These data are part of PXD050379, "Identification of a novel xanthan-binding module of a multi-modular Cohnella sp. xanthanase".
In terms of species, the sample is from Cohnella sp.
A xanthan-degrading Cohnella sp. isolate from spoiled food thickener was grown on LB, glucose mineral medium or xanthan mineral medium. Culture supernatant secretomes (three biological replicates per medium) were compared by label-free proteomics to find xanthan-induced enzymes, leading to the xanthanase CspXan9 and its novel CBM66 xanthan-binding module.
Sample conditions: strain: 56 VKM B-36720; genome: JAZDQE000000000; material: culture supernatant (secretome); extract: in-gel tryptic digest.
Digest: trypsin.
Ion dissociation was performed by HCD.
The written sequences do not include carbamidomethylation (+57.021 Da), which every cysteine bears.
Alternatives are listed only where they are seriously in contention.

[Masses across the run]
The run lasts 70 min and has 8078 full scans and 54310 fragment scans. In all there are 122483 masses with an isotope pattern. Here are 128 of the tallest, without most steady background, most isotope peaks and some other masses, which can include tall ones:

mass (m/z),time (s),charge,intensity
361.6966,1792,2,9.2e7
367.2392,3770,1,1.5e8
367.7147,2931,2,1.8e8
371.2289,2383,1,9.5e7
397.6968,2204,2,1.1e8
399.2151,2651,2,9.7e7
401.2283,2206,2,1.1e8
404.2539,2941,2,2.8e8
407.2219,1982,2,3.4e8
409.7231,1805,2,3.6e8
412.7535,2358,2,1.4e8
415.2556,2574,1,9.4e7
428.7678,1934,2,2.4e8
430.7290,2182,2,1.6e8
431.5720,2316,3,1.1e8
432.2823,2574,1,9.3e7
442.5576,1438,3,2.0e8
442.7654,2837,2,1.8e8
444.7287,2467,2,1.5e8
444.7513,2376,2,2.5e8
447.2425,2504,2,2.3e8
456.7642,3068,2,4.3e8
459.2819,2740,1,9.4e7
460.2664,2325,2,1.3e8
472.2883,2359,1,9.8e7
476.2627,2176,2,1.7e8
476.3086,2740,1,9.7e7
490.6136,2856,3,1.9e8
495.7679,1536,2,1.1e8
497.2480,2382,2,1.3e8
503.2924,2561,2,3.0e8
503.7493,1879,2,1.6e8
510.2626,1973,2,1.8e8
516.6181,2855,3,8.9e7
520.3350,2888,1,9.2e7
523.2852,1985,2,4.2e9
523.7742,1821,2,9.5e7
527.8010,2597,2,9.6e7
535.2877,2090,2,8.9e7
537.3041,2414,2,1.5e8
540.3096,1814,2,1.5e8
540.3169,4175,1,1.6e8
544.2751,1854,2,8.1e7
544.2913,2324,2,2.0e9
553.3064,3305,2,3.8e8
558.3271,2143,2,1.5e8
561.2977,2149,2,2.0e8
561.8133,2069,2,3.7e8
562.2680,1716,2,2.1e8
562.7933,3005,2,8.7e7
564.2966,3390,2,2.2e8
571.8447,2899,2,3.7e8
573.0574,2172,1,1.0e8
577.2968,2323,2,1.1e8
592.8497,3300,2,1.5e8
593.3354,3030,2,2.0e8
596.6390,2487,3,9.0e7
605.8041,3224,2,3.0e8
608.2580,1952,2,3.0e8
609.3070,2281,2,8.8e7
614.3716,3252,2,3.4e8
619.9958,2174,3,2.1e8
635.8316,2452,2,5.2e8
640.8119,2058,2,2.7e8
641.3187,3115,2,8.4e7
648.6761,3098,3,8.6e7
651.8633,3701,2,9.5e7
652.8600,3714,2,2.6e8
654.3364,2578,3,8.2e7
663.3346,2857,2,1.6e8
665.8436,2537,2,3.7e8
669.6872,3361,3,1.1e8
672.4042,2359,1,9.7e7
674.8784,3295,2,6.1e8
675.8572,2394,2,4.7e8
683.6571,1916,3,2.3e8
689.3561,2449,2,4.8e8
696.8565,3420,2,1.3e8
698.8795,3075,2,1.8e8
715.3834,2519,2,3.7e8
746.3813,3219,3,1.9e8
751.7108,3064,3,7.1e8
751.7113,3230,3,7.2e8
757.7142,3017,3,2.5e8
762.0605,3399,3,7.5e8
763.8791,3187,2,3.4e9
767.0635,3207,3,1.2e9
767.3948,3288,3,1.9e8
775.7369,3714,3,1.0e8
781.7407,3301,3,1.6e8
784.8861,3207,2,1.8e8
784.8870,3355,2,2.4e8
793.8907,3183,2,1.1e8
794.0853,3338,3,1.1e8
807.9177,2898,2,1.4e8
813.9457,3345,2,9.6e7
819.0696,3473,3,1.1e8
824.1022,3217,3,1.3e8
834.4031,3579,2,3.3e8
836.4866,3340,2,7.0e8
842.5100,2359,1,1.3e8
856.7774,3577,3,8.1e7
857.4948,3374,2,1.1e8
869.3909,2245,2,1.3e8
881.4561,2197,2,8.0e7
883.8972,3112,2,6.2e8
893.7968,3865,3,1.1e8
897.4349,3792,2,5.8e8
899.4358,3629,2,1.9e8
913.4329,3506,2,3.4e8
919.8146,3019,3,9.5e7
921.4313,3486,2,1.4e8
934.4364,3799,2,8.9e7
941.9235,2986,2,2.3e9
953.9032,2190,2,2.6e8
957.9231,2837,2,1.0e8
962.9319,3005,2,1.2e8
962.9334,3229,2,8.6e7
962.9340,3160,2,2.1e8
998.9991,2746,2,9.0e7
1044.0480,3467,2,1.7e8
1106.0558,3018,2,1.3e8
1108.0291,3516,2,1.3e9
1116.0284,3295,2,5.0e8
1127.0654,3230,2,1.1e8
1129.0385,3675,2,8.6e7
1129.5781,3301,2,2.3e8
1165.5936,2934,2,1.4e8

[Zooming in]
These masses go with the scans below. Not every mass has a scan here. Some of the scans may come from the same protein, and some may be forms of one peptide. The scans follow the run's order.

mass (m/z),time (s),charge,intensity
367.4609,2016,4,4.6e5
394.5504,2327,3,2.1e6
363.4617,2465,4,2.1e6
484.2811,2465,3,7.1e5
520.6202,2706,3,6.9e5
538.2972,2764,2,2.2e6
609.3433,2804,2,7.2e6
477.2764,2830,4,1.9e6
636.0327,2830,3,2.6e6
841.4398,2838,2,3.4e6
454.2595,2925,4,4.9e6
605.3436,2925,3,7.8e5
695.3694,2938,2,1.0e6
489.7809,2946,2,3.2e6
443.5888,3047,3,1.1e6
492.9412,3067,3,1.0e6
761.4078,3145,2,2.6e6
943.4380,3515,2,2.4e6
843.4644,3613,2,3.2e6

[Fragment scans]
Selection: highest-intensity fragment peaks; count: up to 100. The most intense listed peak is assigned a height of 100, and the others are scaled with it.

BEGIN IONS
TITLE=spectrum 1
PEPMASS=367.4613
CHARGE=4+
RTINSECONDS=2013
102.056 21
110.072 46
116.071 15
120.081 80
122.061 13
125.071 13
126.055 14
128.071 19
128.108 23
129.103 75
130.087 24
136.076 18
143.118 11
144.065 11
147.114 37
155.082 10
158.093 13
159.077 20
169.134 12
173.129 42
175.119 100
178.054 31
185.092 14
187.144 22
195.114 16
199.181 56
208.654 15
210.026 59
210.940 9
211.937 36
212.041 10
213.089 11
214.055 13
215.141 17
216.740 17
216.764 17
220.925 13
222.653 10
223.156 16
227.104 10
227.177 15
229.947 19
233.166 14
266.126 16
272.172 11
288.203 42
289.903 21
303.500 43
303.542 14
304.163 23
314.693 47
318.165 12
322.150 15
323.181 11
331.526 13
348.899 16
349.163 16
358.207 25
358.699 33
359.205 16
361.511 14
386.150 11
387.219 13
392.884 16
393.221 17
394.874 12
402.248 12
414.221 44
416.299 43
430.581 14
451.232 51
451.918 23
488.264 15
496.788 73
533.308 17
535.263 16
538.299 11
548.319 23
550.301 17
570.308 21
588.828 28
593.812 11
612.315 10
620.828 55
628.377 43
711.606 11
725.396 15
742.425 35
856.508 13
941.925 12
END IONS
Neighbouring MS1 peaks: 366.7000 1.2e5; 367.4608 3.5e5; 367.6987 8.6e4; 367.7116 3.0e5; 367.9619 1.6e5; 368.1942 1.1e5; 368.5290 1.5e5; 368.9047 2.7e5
First choice: IITM[+15.9949]HINPDKIR (confidence 99%)
Source protein: Polyribonucleotide nucleotidyltransferase (pnp, A0ABT6TIN8, Cohnella hashimotonis)
Assignments:
* 110.072 = Imm-H
* 158.093 = y1-17
* 175.119 = y1
* 199.181 = a2
* 208.654 = y3^2
* 227.177 = b2
* 288.203 = y2
* 314.693 = y5^2
* 331.526 = y8^3
* 386.150 = internal TM[+15.9949]H
* 414.221 = y10^3
* 416.299 = y3
* 451.918 = y11^3
* 496.788 = y8^2
* 548.319 = b5-64
* 570.308 = y9^2
* 588.828 = y10-64^2
* 612.315 = b5
* 620.828 = y10^2
* 628.377 = y5
* 725.396 = b6
* 742.425 = y6

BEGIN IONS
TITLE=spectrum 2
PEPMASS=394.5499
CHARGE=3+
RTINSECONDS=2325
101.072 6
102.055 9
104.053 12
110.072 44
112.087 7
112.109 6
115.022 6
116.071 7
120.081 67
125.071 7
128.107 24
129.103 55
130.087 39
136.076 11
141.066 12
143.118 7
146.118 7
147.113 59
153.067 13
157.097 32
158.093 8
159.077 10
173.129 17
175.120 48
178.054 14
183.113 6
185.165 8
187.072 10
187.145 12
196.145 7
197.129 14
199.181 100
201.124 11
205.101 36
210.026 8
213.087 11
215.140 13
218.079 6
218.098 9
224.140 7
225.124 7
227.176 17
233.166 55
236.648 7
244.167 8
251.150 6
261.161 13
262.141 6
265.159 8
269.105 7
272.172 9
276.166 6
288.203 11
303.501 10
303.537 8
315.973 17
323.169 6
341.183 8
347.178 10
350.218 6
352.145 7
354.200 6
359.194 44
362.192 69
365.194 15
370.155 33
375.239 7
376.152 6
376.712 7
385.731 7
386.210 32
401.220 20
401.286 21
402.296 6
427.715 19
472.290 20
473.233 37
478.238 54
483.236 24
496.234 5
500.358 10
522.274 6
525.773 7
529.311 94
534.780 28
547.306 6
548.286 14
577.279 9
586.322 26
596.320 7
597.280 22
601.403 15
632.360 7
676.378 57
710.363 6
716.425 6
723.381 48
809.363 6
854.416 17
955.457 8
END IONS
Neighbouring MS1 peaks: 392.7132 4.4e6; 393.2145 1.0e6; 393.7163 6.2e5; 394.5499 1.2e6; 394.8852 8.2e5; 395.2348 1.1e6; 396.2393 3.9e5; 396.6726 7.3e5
Relative to scan 1, this peptide measures about 285.19 Da lighter. The peaks in common include that scan's b2. Moved by the same mass, divided by the ion's charge: scan 1's y9^2 to 427.715 (y7^2 here), y10^2 to 478.238 (y8^2 here).
First choice: IITMHINPDK (confidence 99%)
Source protein: Polyribonucleotide nucleotidyltransferase (pnp, A0ABT6TIN8, Cohnella hashimotonis)
Assignments:
* 104.053 = Imm-M
* 110.072 = Imm-H
* 129.103 = y1-18
* 130.087 = y1-17
* 147.113 = y1
* 199.181 = a2
* 227.176 = b2
* 262.141 = y2
* 341.183 = y3-18
* 352.145 = internal TMH-18
* 359.194 = y3
* 362.192 = y6^2
* 365.194 = internal HIN
* 370.155 = internal TMH
* 427.715 = y7^2
* 473.233 = y4
* 478.238 = y8^2
* 483.236 = internal ITMH
* 496.234 = internal MHIN
* 525.773 = y9-18^2
* 534.780 = y9^2
* 586.322 = y5
* 596.320 = b5
* 723.381 = y6
* 854.416 = y7
* 955.457 = y8

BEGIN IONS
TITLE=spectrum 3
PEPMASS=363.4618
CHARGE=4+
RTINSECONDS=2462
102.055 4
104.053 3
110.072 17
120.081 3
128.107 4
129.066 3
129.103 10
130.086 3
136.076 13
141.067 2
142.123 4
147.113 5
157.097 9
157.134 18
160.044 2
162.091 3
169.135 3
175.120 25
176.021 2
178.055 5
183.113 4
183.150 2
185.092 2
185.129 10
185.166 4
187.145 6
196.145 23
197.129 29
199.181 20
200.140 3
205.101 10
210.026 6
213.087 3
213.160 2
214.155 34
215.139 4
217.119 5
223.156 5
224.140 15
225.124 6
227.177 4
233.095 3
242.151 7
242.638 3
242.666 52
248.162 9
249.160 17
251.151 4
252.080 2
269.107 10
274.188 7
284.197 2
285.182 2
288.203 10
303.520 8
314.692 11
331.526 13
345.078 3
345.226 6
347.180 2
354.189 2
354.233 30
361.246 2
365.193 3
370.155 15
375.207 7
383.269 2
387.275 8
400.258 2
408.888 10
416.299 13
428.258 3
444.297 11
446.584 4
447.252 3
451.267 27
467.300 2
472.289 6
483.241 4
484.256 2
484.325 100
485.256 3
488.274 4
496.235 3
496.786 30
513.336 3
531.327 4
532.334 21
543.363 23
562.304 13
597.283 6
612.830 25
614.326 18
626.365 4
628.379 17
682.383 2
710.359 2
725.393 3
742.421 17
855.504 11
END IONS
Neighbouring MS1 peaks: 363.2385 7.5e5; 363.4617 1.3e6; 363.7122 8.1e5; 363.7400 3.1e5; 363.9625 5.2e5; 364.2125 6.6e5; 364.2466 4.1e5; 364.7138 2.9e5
Relative to scan 1, this peptide measures about 16.00 Da lighter. Recurring here: scan 1's y1, y2, y3, y5, y5^2, y6, y8^2 and y8^3. Shifted by that mass, divided by the ion's charge: scan 1's y9^2 to 562.304, y10^2 to 612.830, y10^3 to 408.888, y11^3 to 446.584.
First choice: IITMHINPDKIR (confidence 99%)
Source protein: Polyribonucleotide nucleotidyltransferase (pnp, A0ABT6TIN8, Cohnella hashimotonis)
Assignments:
* 104.053 = Imm-M
* 110.072 = Imm-H
* 175.120 = y1
* 199.181 = a2
* 200.140 = y3-17^2
* 227.177 = b2
* 288.203 = y2
* 314.692 = y5^2
* 331.526 = y8^3
* 365.193 = internal HIN
* 370.155 = internal TMH
* 375.207 = y9^3
* 408.888 = y10^3
* 416.299 = y3
* 428.258 = y7^2
* 446.584 = y11^3
* 483.241 = internal ITMH
* 488.274 = y8-17^2
* 496.235 = internal MHIN
* 496.786 = y8^2
* 531.327 = y4
* 562.304 = y9^2
* 612.830 = y10^2
* 628.379 = y5
* 725.393 = y6-17
* 742.421 = y6
* 855.504 = y7

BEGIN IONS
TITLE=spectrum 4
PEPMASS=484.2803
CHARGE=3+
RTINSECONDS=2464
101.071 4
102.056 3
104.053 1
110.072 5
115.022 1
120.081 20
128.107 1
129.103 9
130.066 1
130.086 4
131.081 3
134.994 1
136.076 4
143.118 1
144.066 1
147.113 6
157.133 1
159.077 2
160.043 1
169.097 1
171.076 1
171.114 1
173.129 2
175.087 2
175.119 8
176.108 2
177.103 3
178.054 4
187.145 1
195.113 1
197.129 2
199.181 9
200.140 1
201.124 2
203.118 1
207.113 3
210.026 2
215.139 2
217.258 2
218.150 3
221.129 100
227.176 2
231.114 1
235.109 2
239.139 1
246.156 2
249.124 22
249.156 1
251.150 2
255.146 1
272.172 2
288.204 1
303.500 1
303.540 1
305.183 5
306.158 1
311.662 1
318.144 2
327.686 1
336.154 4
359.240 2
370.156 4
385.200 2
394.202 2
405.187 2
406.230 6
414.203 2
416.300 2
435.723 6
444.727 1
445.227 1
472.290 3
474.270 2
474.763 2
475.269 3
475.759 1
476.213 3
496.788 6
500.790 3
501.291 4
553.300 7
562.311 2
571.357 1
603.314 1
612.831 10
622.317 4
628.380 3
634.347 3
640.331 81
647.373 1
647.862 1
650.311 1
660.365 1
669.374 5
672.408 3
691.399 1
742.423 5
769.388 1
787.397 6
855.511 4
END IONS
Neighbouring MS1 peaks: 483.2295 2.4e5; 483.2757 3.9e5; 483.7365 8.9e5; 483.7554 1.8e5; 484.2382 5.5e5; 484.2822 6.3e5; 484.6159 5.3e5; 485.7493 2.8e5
The same neutral mass as scan 3, in a different charge state and at about the same time. Shared peaks include scan 3's y2, y3, y5, y6, y7, y8^2, y9^2 and y10^2.
First choice: IITMHINPDKIR (confidence 99%)
Source protein: Polyribonucleotide nucleotidyltransferase (pnp, A0ABT6TIN8, Cohnella hashimotonis)
Assignments:
* 104.053 = Imm-M
* 110.072 = Imm-H
* 175.119 = y1
* 199.181 = a2
* 200.140 = y3-17^2
* 227.176 = b2
* 288.204 = y2
* 416.300 = y3
* 496.788 = y8^2
* 553.300 = y9-18^2
* 562.311 = y9^2
* 612.831 = y10^2
* 628.380 = y5
* 660.365 = y11-18^2
* 669.374 = y11^2
* 691.399 = b6-18
* 742.423 = y6
* 855.511 = y7

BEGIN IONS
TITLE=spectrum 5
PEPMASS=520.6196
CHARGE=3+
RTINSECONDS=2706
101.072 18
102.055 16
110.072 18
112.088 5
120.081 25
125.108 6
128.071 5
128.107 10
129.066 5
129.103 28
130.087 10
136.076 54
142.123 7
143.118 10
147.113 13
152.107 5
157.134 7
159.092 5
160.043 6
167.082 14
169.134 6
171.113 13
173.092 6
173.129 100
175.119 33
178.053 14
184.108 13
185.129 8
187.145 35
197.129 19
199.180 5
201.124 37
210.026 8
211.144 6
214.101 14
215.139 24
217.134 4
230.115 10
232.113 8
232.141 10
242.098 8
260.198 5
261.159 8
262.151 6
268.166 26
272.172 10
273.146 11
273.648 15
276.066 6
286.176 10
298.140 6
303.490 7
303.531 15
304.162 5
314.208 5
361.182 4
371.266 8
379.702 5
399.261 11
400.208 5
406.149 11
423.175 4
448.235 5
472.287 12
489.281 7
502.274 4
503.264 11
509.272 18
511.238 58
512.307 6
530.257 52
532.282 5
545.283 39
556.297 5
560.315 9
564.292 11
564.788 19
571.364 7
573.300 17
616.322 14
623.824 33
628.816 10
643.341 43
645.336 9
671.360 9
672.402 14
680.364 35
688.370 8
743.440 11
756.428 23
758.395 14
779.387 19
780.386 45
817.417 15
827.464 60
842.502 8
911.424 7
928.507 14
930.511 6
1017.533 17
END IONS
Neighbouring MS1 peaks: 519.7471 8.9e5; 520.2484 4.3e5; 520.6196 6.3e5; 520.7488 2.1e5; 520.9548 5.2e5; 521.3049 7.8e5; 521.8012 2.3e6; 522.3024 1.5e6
First choice: SILTQSLEQAKEGR (confidence 99%)
Source protein: Polyribonucleotide nucleotidyltransferase (pnp, A0ABT6TIN8, Cohnella hashimotonis)
Assignments:
* 101.072 = Imm-Q
* 102.055 = Imm-E
* 112.088 = Imm-R-17
* 173.129 = a2
* 175.119 = y1
* 201.124 = b2
* 232.141 = y2
* 314.208 = b3
* 361.182 = y3
* 400.208 = y7-18^2
* 489.281 = y4
* 509.272 = y9^2
* 560.315 = y5
* 564.292 = y10-18^2
* 564.788 = y10-17^2
* 573.300 = y10^2
* 623.824 = y11^2
* 680.364 = y12^2
* 688.370 = y6
* 817.417 = y7
* 930.511 = y8
* 1017.533 = y9

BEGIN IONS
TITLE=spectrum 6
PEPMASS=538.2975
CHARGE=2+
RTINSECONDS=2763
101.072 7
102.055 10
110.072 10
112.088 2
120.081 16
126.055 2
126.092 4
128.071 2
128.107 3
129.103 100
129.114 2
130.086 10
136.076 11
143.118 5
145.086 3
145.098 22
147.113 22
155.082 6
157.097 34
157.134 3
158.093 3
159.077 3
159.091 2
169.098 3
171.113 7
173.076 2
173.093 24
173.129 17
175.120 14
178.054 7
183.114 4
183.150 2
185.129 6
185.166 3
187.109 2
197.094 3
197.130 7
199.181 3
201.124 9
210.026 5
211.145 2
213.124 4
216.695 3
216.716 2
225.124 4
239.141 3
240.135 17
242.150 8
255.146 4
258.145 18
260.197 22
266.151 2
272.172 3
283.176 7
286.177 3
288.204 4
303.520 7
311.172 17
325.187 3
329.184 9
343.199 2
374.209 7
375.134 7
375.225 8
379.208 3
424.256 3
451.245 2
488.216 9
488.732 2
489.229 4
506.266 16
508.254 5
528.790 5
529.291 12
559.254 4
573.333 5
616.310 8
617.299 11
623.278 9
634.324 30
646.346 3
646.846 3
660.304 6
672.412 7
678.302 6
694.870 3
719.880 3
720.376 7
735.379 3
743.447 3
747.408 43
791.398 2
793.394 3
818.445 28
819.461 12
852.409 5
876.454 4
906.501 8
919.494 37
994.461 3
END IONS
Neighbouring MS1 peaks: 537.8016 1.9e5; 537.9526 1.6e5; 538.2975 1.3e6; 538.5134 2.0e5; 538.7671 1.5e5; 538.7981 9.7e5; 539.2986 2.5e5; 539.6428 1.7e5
First choice: GVTAIQMDIK (confidence 99%)
Source protein: Polyribonucleotide nucleotidyltransferase (pnp, A0ABT6TIN8, Cohnella hashimotonis)
Assignments:
* 101.072 = Imm-Q
* 129.103 = a2
* 130.086 = y1-17
* 145.098 = internal TA-28
* 147.113 = y1
* 155.082 = internal TA-18
* 157.097 = b2
* 157.134 = internal AI-28
* 173.093 = internal TA
* 173.129 = internal VT-28
* 183.114 = internal VT-18
* 185.129 = internal AI
* 201.124 = internal VT
* 240.135 = b3-18
* 242.150 = internal IQ
* 258.145 = b3
* 260.197 = y2
* 286.177 = internal TAI
* 311.172 = b4-18
* 329.184 = b4
* 374.209 = y6^2
* 375.134 = internal QMD
* 375.225 = y3
* 424.256 = b5-18
* 451.245 = y8-18^2
* 488.216 = internal IQMD
* 506.266 = y4
* 529.291 = precursor-18^2
* 616.310 = y5-18
* 617.299 = y5-17
* 634.324 = y5
* 747.408 = y6
* 818.445 = y7
* 919.494 = y8

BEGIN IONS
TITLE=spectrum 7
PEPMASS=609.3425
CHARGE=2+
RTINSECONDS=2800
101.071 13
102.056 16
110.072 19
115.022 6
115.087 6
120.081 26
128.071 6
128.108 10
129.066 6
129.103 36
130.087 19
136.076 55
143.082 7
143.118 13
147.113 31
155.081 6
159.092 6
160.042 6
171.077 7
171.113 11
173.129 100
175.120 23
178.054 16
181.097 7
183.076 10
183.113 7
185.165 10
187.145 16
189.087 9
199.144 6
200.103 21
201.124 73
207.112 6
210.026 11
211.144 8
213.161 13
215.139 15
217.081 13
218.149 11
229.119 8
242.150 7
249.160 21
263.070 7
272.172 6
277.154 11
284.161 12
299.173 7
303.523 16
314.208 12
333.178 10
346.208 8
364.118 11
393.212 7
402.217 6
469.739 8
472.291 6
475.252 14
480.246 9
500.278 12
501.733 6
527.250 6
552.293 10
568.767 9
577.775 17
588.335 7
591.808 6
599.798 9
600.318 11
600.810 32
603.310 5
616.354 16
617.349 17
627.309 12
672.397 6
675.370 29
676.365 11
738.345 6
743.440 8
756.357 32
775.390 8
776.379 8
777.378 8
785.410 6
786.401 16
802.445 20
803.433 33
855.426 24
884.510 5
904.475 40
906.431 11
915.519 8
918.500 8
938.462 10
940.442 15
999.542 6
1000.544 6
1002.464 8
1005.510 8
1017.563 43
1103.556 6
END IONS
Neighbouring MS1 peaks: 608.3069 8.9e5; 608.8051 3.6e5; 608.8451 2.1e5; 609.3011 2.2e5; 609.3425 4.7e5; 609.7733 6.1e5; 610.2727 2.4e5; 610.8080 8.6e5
Compared with scan 5, the neutral mass is about 342.17 Da lighter. Recurring here: scan 5's b2 and b3. Shifted by that mass: scan 5's y4 to 147.113 (y1 here), y5 to 218.149 (y2 here), y6 to 346.208 (y3 here), y7 to 475.252 (y4 here), y8 to 588.335 (y5 here).
First choice: SILTQSLEQAK (confidence 99%)
Source protein: Polyribonucleotide nucleotidyltransferase (pnp, A0ABT6TIN8, Cohnella hashimotonis)
Assignments:
* 101.071 = Imm-Q
* 102.056 = Imm-E
* 129.103 = y1-18
* 130.087 = y1-17
* 147.113 = y1
* 173.129 = a2
* 183.113 = b2-18
* 201.124 = b2
* 218.149 = y2
* 314.208 = b3
* 346.208 = y3
* 393.212 = y7-18^2
* 402.217 = y7^2
* 475.252 = y4
* 500.278 = y9-18^2
* 588.335 = y5
* 675.370 = y6
* 743.440 = b7
* 785.410 = y7-18
* 786.401 = y7-17
* 803.433 = y7
* 904.475 = y8
* 999.542 = y9-18
* 1000.544 = b9
* 1017.563 = y9
Probably co-isolated: TDM[+15.9949]VEFFGEK, charge 2, m/z 609.77; its peaks: b2 217.081, y3 333.178, b3 364.118, y4 480.246, y6 756.357, y7 855.426, y8 1002.464

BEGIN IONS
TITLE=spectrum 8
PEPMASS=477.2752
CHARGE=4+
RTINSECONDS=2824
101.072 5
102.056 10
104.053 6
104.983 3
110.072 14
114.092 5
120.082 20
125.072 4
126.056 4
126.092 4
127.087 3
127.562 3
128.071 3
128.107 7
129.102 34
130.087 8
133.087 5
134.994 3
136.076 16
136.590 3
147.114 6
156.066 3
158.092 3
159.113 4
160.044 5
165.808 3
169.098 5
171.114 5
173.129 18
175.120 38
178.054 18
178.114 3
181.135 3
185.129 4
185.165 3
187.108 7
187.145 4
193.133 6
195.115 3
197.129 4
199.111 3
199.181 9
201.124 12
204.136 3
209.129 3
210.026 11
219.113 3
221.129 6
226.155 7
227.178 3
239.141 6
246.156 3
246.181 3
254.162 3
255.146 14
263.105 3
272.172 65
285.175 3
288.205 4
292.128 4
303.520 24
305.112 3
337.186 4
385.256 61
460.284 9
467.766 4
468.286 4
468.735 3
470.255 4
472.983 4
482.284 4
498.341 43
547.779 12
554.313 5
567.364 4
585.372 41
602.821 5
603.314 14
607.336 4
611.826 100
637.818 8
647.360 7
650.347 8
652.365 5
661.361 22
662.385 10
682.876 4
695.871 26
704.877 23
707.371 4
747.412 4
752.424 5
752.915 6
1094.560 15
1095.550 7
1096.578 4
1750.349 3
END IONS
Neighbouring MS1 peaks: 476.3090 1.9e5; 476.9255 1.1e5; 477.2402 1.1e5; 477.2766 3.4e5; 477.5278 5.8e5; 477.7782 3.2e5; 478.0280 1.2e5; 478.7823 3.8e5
First choice: KPEEIRPISGDVSLLPR (confidence 99%)
Source protein: Polyribonucleotide nucleotidyltransferase (pnp, A0ABT6TIN8, Cohnella hashimotonis)
Assignments:
* 102.056 = Imm-E
* 136.590 = y2^2
* 158.092 = y1-17
* 159.113 = internal VS-28
* 169.098 = b3-18^2
* 173.129 = internal IS-28
* 175.120 = y1
* 187.108 = internal VS
* 193.133 = y3^2
* 199.181 = internal LL-28
* 201.124 = internal IS
* 209.129 = b2-17
* 226.155 = b2
* 227.178 = internal LL
* 254.162 = y2-18
* 255.146 = y2-17
* 272.172 = y2
* 337.186 = b3-18
* 385.256 = y3
* 470.255 = b13^3
* 482.284 = b8^2
* 498.341 = y4
* 554.313 = b10^2
* 567.364 = y5-18
* 585.372 = y5
* 602.821 = b11-18^2
* 603.314 = b11-17^2
* 611.826 = b11^2
* 661.361 = b12^2
* 695.871 = b13-18^2
* 704.877 = b13^2

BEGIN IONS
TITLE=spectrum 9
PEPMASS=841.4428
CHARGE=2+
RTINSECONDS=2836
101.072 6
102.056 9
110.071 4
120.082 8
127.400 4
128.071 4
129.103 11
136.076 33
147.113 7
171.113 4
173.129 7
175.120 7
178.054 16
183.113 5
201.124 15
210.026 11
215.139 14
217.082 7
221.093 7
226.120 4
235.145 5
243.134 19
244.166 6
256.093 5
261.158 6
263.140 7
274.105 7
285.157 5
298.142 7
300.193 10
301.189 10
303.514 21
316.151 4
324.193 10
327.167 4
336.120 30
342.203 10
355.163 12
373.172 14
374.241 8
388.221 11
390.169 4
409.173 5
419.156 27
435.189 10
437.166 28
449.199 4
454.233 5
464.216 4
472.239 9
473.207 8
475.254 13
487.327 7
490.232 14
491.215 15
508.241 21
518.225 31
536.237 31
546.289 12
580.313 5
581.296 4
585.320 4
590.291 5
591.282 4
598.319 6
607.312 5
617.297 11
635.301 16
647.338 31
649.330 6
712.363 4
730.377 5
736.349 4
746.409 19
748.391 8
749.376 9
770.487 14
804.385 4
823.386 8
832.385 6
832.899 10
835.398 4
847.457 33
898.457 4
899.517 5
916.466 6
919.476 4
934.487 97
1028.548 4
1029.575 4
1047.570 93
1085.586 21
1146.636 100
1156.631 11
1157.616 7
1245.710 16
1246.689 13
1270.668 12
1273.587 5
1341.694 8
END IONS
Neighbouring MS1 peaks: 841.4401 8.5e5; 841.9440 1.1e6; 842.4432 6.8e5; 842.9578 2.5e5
First choice: YGDTVVLSTVTASSGPK (confidence 99%)
Source protein: Polyribonucleotide nucleotidyltransferase (pnp, A0ABT6TIN8, Cohnella hashimotonis)
Assignments:
* 129.103 = y1-18
* 136.076 = Imm-Y
* 147.113 = y1
* 173.129 = internal TV-28
* 183.113 = internal TV-18
* 201.124 = internal TV
* 217.082 = internal DT
* 221.093 = b2
* 244.166 = y2
* 256.093 = internal GDT-18
* 274.105 = internal GDT
* 298.142 = internal DTV-18
* 300.193 = internal TVV
* 301.189 = y3
* 316.151 = internal DTV
* 336.120 = b3
* 373.172 = internal GDTV
* 388.221 = y4
* 409.173 = a4
* 419.156 = b4-18
* 437.166 = b4
* 475.254 = y5
* 508.241 = a5
* 518.225 = b5-18
* 536.237 = b5
* 546.289 = y6
* 607.312 = a6
* 617.297 = b6-18
* 635.301 = b6
* 647.338 = y7
* 730.377 = b7-18
* 746.409 = y8
* 748.391 = b7
* 847.457 = y9
* 934.487 = y10
* 1047.570 = y11
* 1146.636 = y12
* 1245.710 = y13

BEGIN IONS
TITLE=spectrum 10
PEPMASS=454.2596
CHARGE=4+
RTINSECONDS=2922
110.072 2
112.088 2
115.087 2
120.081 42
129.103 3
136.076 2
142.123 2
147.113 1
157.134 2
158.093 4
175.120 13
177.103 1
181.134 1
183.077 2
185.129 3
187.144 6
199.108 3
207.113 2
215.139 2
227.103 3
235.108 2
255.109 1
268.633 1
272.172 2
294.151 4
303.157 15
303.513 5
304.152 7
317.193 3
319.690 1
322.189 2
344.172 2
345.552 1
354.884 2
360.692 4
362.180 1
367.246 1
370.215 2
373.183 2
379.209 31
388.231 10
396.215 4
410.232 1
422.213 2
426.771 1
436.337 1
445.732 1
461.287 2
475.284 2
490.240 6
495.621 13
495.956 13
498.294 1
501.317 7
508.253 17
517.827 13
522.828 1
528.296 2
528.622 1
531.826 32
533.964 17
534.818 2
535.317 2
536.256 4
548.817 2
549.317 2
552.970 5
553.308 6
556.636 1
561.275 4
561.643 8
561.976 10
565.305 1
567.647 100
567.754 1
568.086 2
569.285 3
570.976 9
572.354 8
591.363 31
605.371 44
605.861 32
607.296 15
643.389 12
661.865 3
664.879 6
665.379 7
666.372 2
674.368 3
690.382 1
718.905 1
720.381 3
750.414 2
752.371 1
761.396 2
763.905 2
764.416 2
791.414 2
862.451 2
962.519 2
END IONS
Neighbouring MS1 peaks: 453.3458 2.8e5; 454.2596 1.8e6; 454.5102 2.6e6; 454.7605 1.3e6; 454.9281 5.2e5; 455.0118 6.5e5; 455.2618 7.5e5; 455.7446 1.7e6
First choice: LTDRPIRPLFPEGFR (confidence 99%)
Source protein: Polyribonucleotide nucleotidyltransferase (pnp, A0ABT6TIN8, Cohnella hashimotonis)
Assignments:
* 112.088 = Imm-R-17
* 120.081 = Imm-F
* 158.093 = y1-17
* 175.120 = y1
* 187.144 = a2
* 199.108 = internal PE-28
* 215.139 = b2
* 227.103 = internal PE
* 294.151 = y5-18^2
* 303.157 = y5^2
* 317.193 = b8^3
* 322.189 = y2
* 354.884 = b9^3
* 362.180 = y3-17
* 367.246 = internal RPI
* 373.183 = internal TDR
* 379.209 = y3
* 475.284 = b8^2
* 490.240 = y4-18
* 495.621 = y12^3
* 495.956 = y12^3+i
* 508.253 = y4
* 531.826 = b9^2
* 533.964 = y13^3
* 565.305 = b5-18
* 567.647 = y14^3
* 664.879 = y11^2
* 665.379 = y11^2+i
* 752.371 = y6
* 962.519 = y8
Probably co-isolated: HNAVNALAAVAVGR, charge 3, m/z 454.93; its peaks: b4 422.213, y5 501.317, b5 536.256, y6 572.354, b6 607.296, y7 643.389, b7 720.381, b8 791.414, b9 862.451

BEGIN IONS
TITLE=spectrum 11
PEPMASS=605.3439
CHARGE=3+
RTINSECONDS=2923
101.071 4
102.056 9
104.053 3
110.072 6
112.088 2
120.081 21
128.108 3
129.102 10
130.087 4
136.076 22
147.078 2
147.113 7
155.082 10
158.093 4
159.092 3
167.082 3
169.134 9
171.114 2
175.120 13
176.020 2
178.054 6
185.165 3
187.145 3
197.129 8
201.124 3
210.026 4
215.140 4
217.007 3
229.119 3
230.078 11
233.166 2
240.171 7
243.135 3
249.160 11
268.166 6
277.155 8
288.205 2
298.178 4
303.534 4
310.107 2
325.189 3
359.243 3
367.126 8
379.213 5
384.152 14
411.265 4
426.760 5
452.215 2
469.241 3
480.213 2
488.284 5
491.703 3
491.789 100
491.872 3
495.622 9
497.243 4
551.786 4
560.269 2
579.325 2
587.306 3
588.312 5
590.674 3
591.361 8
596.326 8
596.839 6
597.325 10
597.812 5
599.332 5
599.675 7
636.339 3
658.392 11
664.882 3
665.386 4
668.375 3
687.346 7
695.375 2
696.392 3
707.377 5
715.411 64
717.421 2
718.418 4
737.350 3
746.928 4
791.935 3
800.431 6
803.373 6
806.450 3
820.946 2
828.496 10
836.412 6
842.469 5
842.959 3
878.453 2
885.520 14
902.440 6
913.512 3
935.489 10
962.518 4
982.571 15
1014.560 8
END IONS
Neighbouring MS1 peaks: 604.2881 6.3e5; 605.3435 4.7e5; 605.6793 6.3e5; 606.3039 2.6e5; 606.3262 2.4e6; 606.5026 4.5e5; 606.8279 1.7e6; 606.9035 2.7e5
Same neutral mass as scan 10, in a different charge state and at about the same time. The peaks in common include that scan's b2, y1, y3, y8, y11^2 and y12^3.
First choice: LTDRPIRPLFPEGFR (confidence 98%)
Source protein: Polyribonucleotide nucleotidyltransferase (pnp, A0ABT6TIN8, Cohnella hashimotonis)
Assignments:
* 102.056 = Imm-E
* 112.088 = Imm-R-17
* 120.081 = Imm-F
* 158.093 = y1-17
* 175.120 = y1
* 187.145 = a2
* 197.129 = b2-18
* 215.140 = b2
* 379.213 = y3
* 426.760 = b7^2
* 469.241 = b4-17
* 495.622 = y12^3
* 587.306 = y5-18
* 596.839 = b10-17^2
* 599.332 = precursor-18^3
* 599.675 = precursor-17^3
* 664.882 = y11^2
* 665.386 = y11^2+i
* 718.418 = b12^2
* 746.928 = b13^2
* 791.935 = y13-17^2
* 842.469 = y14-17^2
* 962.518 = y8

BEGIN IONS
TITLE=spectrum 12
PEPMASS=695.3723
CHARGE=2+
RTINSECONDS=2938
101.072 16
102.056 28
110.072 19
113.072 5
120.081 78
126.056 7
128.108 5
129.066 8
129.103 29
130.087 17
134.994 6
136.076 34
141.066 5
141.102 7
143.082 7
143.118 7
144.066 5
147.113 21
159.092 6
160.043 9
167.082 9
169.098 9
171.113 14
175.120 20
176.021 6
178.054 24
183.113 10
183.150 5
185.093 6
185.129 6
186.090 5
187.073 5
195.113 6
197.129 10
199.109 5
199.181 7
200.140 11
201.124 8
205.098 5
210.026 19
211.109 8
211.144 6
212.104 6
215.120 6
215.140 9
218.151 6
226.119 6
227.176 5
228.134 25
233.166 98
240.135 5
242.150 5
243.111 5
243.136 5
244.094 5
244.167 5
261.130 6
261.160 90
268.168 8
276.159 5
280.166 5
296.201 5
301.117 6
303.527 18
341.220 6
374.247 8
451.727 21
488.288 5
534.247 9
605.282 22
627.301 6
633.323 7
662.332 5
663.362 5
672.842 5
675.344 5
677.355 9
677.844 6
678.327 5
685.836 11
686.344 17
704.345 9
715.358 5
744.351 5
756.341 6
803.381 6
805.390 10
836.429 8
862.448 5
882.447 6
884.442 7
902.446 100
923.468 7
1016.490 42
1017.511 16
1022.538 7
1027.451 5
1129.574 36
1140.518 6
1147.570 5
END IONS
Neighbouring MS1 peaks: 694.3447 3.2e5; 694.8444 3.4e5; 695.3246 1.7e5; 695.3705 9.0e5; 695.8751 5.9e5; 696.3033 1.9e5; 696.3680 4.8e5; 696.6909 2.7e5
First choice: FIINPTVAEEEK (confidence 99%)
Source protein: Polyribonucleotide nucleotidyltransferase (pnp, A0ABT6TIN8, Cohnella hashimotonis)
Assignments:
* 102.056 = Imm-E
* 120.081 = Imm-F
* 129.103 = y1-18
* 130.087 = y1-17
* 143.118 = internal VA-28
* 147.113 = y1
* 171.113 = internal VA
* 183.113 = internal TV-18
* 199.109 = internal PT
* 199.181 = internal II-28
* 200.140 = internal IN-28
* 201.124 = internal TV
* 212.104 = internal NP
* 227.176 = internal II
* 228.134 = internal IN
* 233.166 = a2
* 261.160 = b2
* 276.159 = y2
* 341.220 = internal IIN
* 374.247 = b3
* 451.727 = y8^2
* 488.288 = b4
* 534.247 = y4
* 605.282 = y5
* 627.301 = internal PTVAEE
* 686.344 = y6-18
* 704.345 = y6
* 805.390 = y7
* 884.442 = y8-18
* 902.446 = y8
* 1016.490 = y9
* 1129.574 = y10

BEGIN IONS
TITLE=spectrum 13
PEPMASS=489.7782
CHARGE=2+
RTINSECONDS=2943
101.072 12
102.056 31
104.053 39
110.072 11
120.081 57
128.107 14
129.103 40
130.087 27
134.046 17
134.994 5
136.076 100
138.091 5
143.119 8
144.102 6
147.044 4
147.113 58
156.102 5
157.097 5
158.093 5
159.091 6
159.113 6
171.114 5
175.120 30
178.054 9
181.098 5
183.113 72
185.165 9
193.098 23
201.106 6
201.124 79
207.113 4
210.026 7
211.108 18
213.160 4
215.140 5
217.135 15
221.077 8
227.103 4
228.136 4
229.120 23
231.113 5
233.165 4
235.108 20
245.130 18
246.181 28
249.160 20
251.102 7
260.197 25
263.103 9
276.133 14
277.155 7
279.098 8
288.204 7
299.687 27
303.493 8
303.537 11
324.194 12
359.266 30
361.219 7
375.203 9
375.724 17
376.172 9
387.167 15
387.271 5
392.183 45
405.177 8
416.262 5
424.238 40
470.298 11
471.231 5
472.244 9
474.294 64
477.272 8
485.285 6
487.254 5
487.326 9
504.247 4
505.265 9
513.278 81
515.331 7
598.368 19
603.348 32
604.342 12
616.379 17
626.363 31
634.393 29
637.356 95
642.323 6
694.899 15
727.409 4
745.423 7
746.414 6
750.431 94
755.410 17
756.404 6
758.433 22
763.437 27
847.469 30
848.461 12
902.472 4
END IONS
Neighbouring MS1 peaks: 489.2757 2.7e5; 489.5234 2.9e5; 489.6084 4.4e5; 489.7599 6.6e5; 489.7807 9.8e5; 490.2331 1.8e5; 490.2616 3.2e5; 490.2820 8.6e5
First choice: EVLYDIVK (confidence 95%)
Source protein: Polyribonucleotide nucleotidyltransferase (pnp, A0ABT6TIN8, Cohnella hashimotonis)
Assignments:
* 102.056 = a1
* 129.103 = y1-18
* 130.087 = y1-17
* 136.076 = Imm-Y
* 147.113 = y1
* 201.124 = a2
* 211.108 = b2-18
* 229.120 = b2
* 246.181 = y2
* 324.194 = b3-18
* 359.266 = y3
* 375.724 = y6^2
* 392.183 = internal LYD
* 474.294 = y4
* 477.272 = a4
* 487.254 = b4-18
* 505.265 = b4
* 637.356 = y5

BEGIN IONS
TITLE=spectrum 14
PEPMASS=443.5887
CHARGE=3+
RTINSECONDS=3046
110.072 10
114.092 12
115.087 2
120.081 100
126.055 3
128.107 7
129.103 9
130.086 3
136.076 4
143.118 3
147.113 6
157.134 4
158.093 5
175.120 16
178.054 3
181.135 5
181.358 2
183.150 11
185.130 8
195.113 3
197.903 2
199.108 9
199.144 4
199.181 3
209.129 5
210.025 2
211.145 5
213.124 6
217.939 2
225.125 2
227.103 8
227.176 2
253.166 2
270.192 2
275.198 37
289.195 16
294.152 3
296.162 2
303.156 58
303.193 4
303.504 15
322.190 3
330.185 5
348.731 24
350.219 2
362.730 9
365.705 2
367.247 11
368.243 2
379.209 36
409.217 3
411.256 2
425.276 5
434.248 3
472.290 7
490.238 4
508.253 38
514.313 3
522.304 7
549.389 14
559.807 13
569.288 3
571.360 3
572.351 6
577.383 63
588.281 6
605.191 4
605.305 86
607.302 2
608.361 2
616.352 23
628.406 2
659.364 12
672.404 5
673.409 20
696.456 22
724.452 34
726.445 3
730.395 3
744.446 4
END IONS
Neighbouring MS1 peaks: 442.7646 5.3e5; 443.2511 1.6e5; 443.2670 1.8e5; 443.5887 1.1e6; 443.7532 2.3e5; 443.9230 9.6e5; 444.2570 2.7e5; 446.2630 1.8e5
Against scan 10, the neutral mass is about 485.27 Da lighter. Recurring here: scan 10's y1, y2, y3, y4 and y5^2. Shifted by that mass, divided by the ion's charge: that scan's b9^2 to 289.195 (b5^2 here).
First choice: PIRPLFPEGFR (confidence 99%)
Source protein: Polyribonucleotide nucleotidyltransferase (pnp, A0ABT6TIN8, Cohnella hashimotonis)
Assignments:
* 120.081 = Imm-F
* 158.093 = y1-17
* 175.120 = y1
* 183.150 = a2
* 199.108 = internal PE-28
* 211.145 = b2
* 227.103 = internal PE
* 270.192 = internal IR
* 289.195 = b5^2
* 294.152 = y5-18^2
* 303.156 = y5^2
* 322.190 = y2
* 350.219 = b3-17
* 362.730 = b6^2
* 367.247 = b3
* 379.209 = y3
* 411.256 = b7^2
* 490.238 = y4-18
* 508.253 = y4
* 514.313 = internal RPLF
* 549.389 = a5
* 559.807 = y9^2
* 577.383 = b5
* 588.281 = y5-17
* 605.305 = y5
* 616.352 = y10^2
* 696.456 = a6
* 724.452 = b6

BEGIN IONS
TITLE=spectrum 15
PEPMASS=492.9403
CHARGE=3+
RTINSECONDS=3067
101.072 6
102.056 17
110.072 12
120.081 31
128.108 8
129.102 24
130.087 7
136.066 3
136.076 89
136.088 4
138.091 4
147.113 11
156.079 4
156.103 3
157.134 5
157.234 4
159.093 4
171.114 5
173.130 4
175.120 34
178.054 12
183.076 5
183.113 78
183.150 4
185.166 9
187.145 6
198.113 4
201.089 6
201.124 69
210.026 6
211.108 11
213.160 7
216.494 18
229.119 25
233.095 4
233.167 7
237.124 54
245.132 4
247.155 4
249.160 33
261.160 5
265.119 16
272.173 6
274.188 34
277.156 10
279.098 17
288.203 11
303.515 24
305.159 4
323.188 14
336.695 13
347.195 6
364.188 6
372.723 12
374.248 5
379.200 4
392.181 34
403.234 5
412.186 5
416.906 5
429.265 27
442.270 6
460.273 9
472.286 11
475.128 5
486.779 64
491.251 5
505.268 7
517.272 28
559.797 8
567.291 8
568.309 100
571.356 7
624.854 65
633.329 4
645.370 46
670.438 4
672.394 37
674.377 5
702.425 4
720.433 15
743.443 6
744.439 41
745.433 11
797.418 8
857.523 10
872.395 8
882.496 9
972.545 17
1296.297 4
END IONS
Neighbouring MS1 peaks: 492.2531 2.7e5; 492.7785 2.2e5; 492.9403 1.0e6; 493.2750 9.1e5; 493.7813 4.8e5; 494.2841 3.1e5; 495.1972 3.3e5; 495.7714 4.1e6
Against scan 13, the neutral mass is about 498.26 Da heavier. Shared peaks include that scan's b2 and b4. Moved by the same mass, divided by the ion's charge: scan 13's y1 to 645.370 (y5 here), y2 to 744.439 (y6 here), y3 to 857.523 (y7 here), y4 to 972.545 (y8 here), y6^2 to 624.854 (y10^2 here).
First choice: EVLYDIVKNEVR (confidence 99%)
Source protein: Polyribonucleotide nucleotidyltransferase (pnp, A0ABT6TIN8, Cohnella hashimotonis)
Assignments:
* 102.056 = a1
* 136.076 = Imm-Y
* 175.120 = y1
* 185.166 = internal VL-28
* 201.124 = a2
* 211.108 = b2-18
* 213.160 = internal VL
* 229.119 = b2
* 249.160 = internal LY-28
* 274.188 = y2
* 277.156 = internal LY
* 279.098 = internal YD
* 323.188 = y5^2
* 372.723 = y6^2
* 392.181 = internal LYD
* 403.234 = y3
* 416.906 = y10^3
* 429.265 = y7^2
* 486.779 = y8^2
* 491.251 = internal VLYD
* 505.268 = b4
* 517.272 = y4
* 559.797 = y9-17^2
* 568.309 = y9^2
* 624.854 = y10^2
* 645.370 = y5
* 744.439 = y6
* 857.523 = y7
* 972.545 = y8

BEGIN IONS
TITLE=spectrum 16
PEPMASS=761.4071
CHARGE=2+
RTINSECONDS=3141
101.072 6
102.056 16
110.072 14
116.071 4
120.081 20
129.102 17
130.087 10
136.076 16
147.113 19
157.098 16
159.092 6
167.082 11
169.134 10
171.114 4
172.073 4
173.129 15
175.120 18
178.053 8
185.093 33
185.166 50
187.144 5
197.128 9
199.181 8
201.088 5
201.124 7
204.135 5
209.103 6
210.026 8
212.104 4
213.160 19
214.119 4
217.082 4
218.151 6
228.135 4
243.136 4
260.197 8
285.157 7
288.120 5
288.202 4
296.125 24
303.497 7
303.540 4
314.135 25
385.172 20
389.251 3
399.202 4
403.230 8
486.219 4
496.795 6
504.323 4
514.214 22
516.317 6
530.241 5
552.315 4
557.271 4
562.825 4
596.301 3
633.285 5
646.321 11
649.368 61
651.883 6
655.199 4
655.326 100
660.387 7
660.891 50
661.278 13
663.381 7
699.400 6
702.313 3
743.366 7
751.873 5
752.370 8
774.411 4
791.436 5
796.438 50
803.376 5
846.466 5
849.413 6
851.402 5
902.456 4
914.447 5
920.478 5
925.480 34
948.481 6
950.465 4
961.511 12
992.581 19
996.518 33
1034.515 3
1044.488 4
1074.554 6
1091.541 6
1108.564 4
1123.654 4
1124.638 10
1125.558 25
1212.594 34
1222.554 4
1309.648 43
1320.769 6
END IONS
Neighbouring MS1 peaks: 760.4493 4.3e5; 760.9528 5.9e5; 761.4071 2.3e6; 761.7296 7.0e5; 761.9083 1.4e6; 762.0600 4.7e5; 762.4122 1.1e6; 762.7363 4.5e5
First choice: VIPSEAEFPYTIR (confidence 99%)
Source protein: Polyribonucleotide nucleotidyltransferase (pnp, A0ABT6TIN8, Cohnella hashimotonis)
Assignments:
* 102.056 = Imm-E
* 120.081 = Imm-F
* 136.076 = Imm-Y
* 157.098 = internal PS-28
* 167.082 = internal PS-18
* 175.120 = y1
* 185.093 = internal PS
* 185.166 = a2
* 201.088 = internal EA
* 213.160 = b2
* 217.082 = internal SE
* 288.120 = internal SEA
* 288.202 = y2
* 296.125 = internal PSE-18
* 314.135 = internal PSE
* 385.172 = internal PSEA
* 389.251 = y3
* 514.214 = internal PSEAE
* 552.315 = y4
* 646.321 = y11-18^2
* 649.368 = y5
* 655.326 = y11^2
* 796.438 = y6
* 925.480 = y7
* 996.518 = y8
* 1125.558 = y9
* 1212.594 = y10
* 1309.648 = y11

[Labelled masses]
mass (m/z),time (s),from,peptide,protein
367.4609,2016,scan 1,IITM[+15.9949]HINPDKIR,pnp
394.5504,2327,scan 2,IITMHINPDK,pnp
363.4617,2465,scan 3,IITMHINPDKIR,pnp
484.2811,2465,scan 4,IITMHINPDKIR,pnp
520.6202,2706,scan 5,SILTQSLEQAKEGR,pnp
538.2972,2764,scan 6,GVTAIQMDIK,pnp
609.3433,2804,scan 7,SILTQSLEQAK,pnp
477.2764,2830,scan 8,KPEEIRPISGDVSLLPR,pnp
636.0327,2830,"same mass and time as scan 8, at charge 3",KPEEIRPISGDVSLLPR,pnp
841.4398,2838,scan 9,YGDTVVLSTVTASSGPK,pnp
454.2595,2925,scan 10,LTDRPIRPLFPEGFR,pnp
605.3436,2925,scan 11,LTDRPIRPLFPEGFR,pnp
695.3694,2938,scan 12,FIINPTVAEEEK,pnp
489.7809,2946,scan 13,EVLYDIVK,pnp
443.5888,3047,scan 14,PIRPLFPEGFR,pnp
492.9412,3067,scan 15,EVLYDIVKNEVR,pnp
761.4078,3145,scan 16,VIPSEAEFPYTIR,pnp
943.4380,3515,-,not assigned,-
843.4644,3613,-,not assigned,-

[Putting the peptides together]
- Scans 1, 2, 3, 4, 5, 6, 7, 8, 9, 10, 11, 12, 13, 14, 15 and 16: 13 peptides of Polyribonucleotide nucleotidyltransferase (pnp, A0ABT6TIN8, Cohnella hashimotonis). These scans cover residues 33-49, 91-105, 158-169, 294-305, 319-335, 413-425, 500-509, 516-529 and 554-565 of its 700 residues.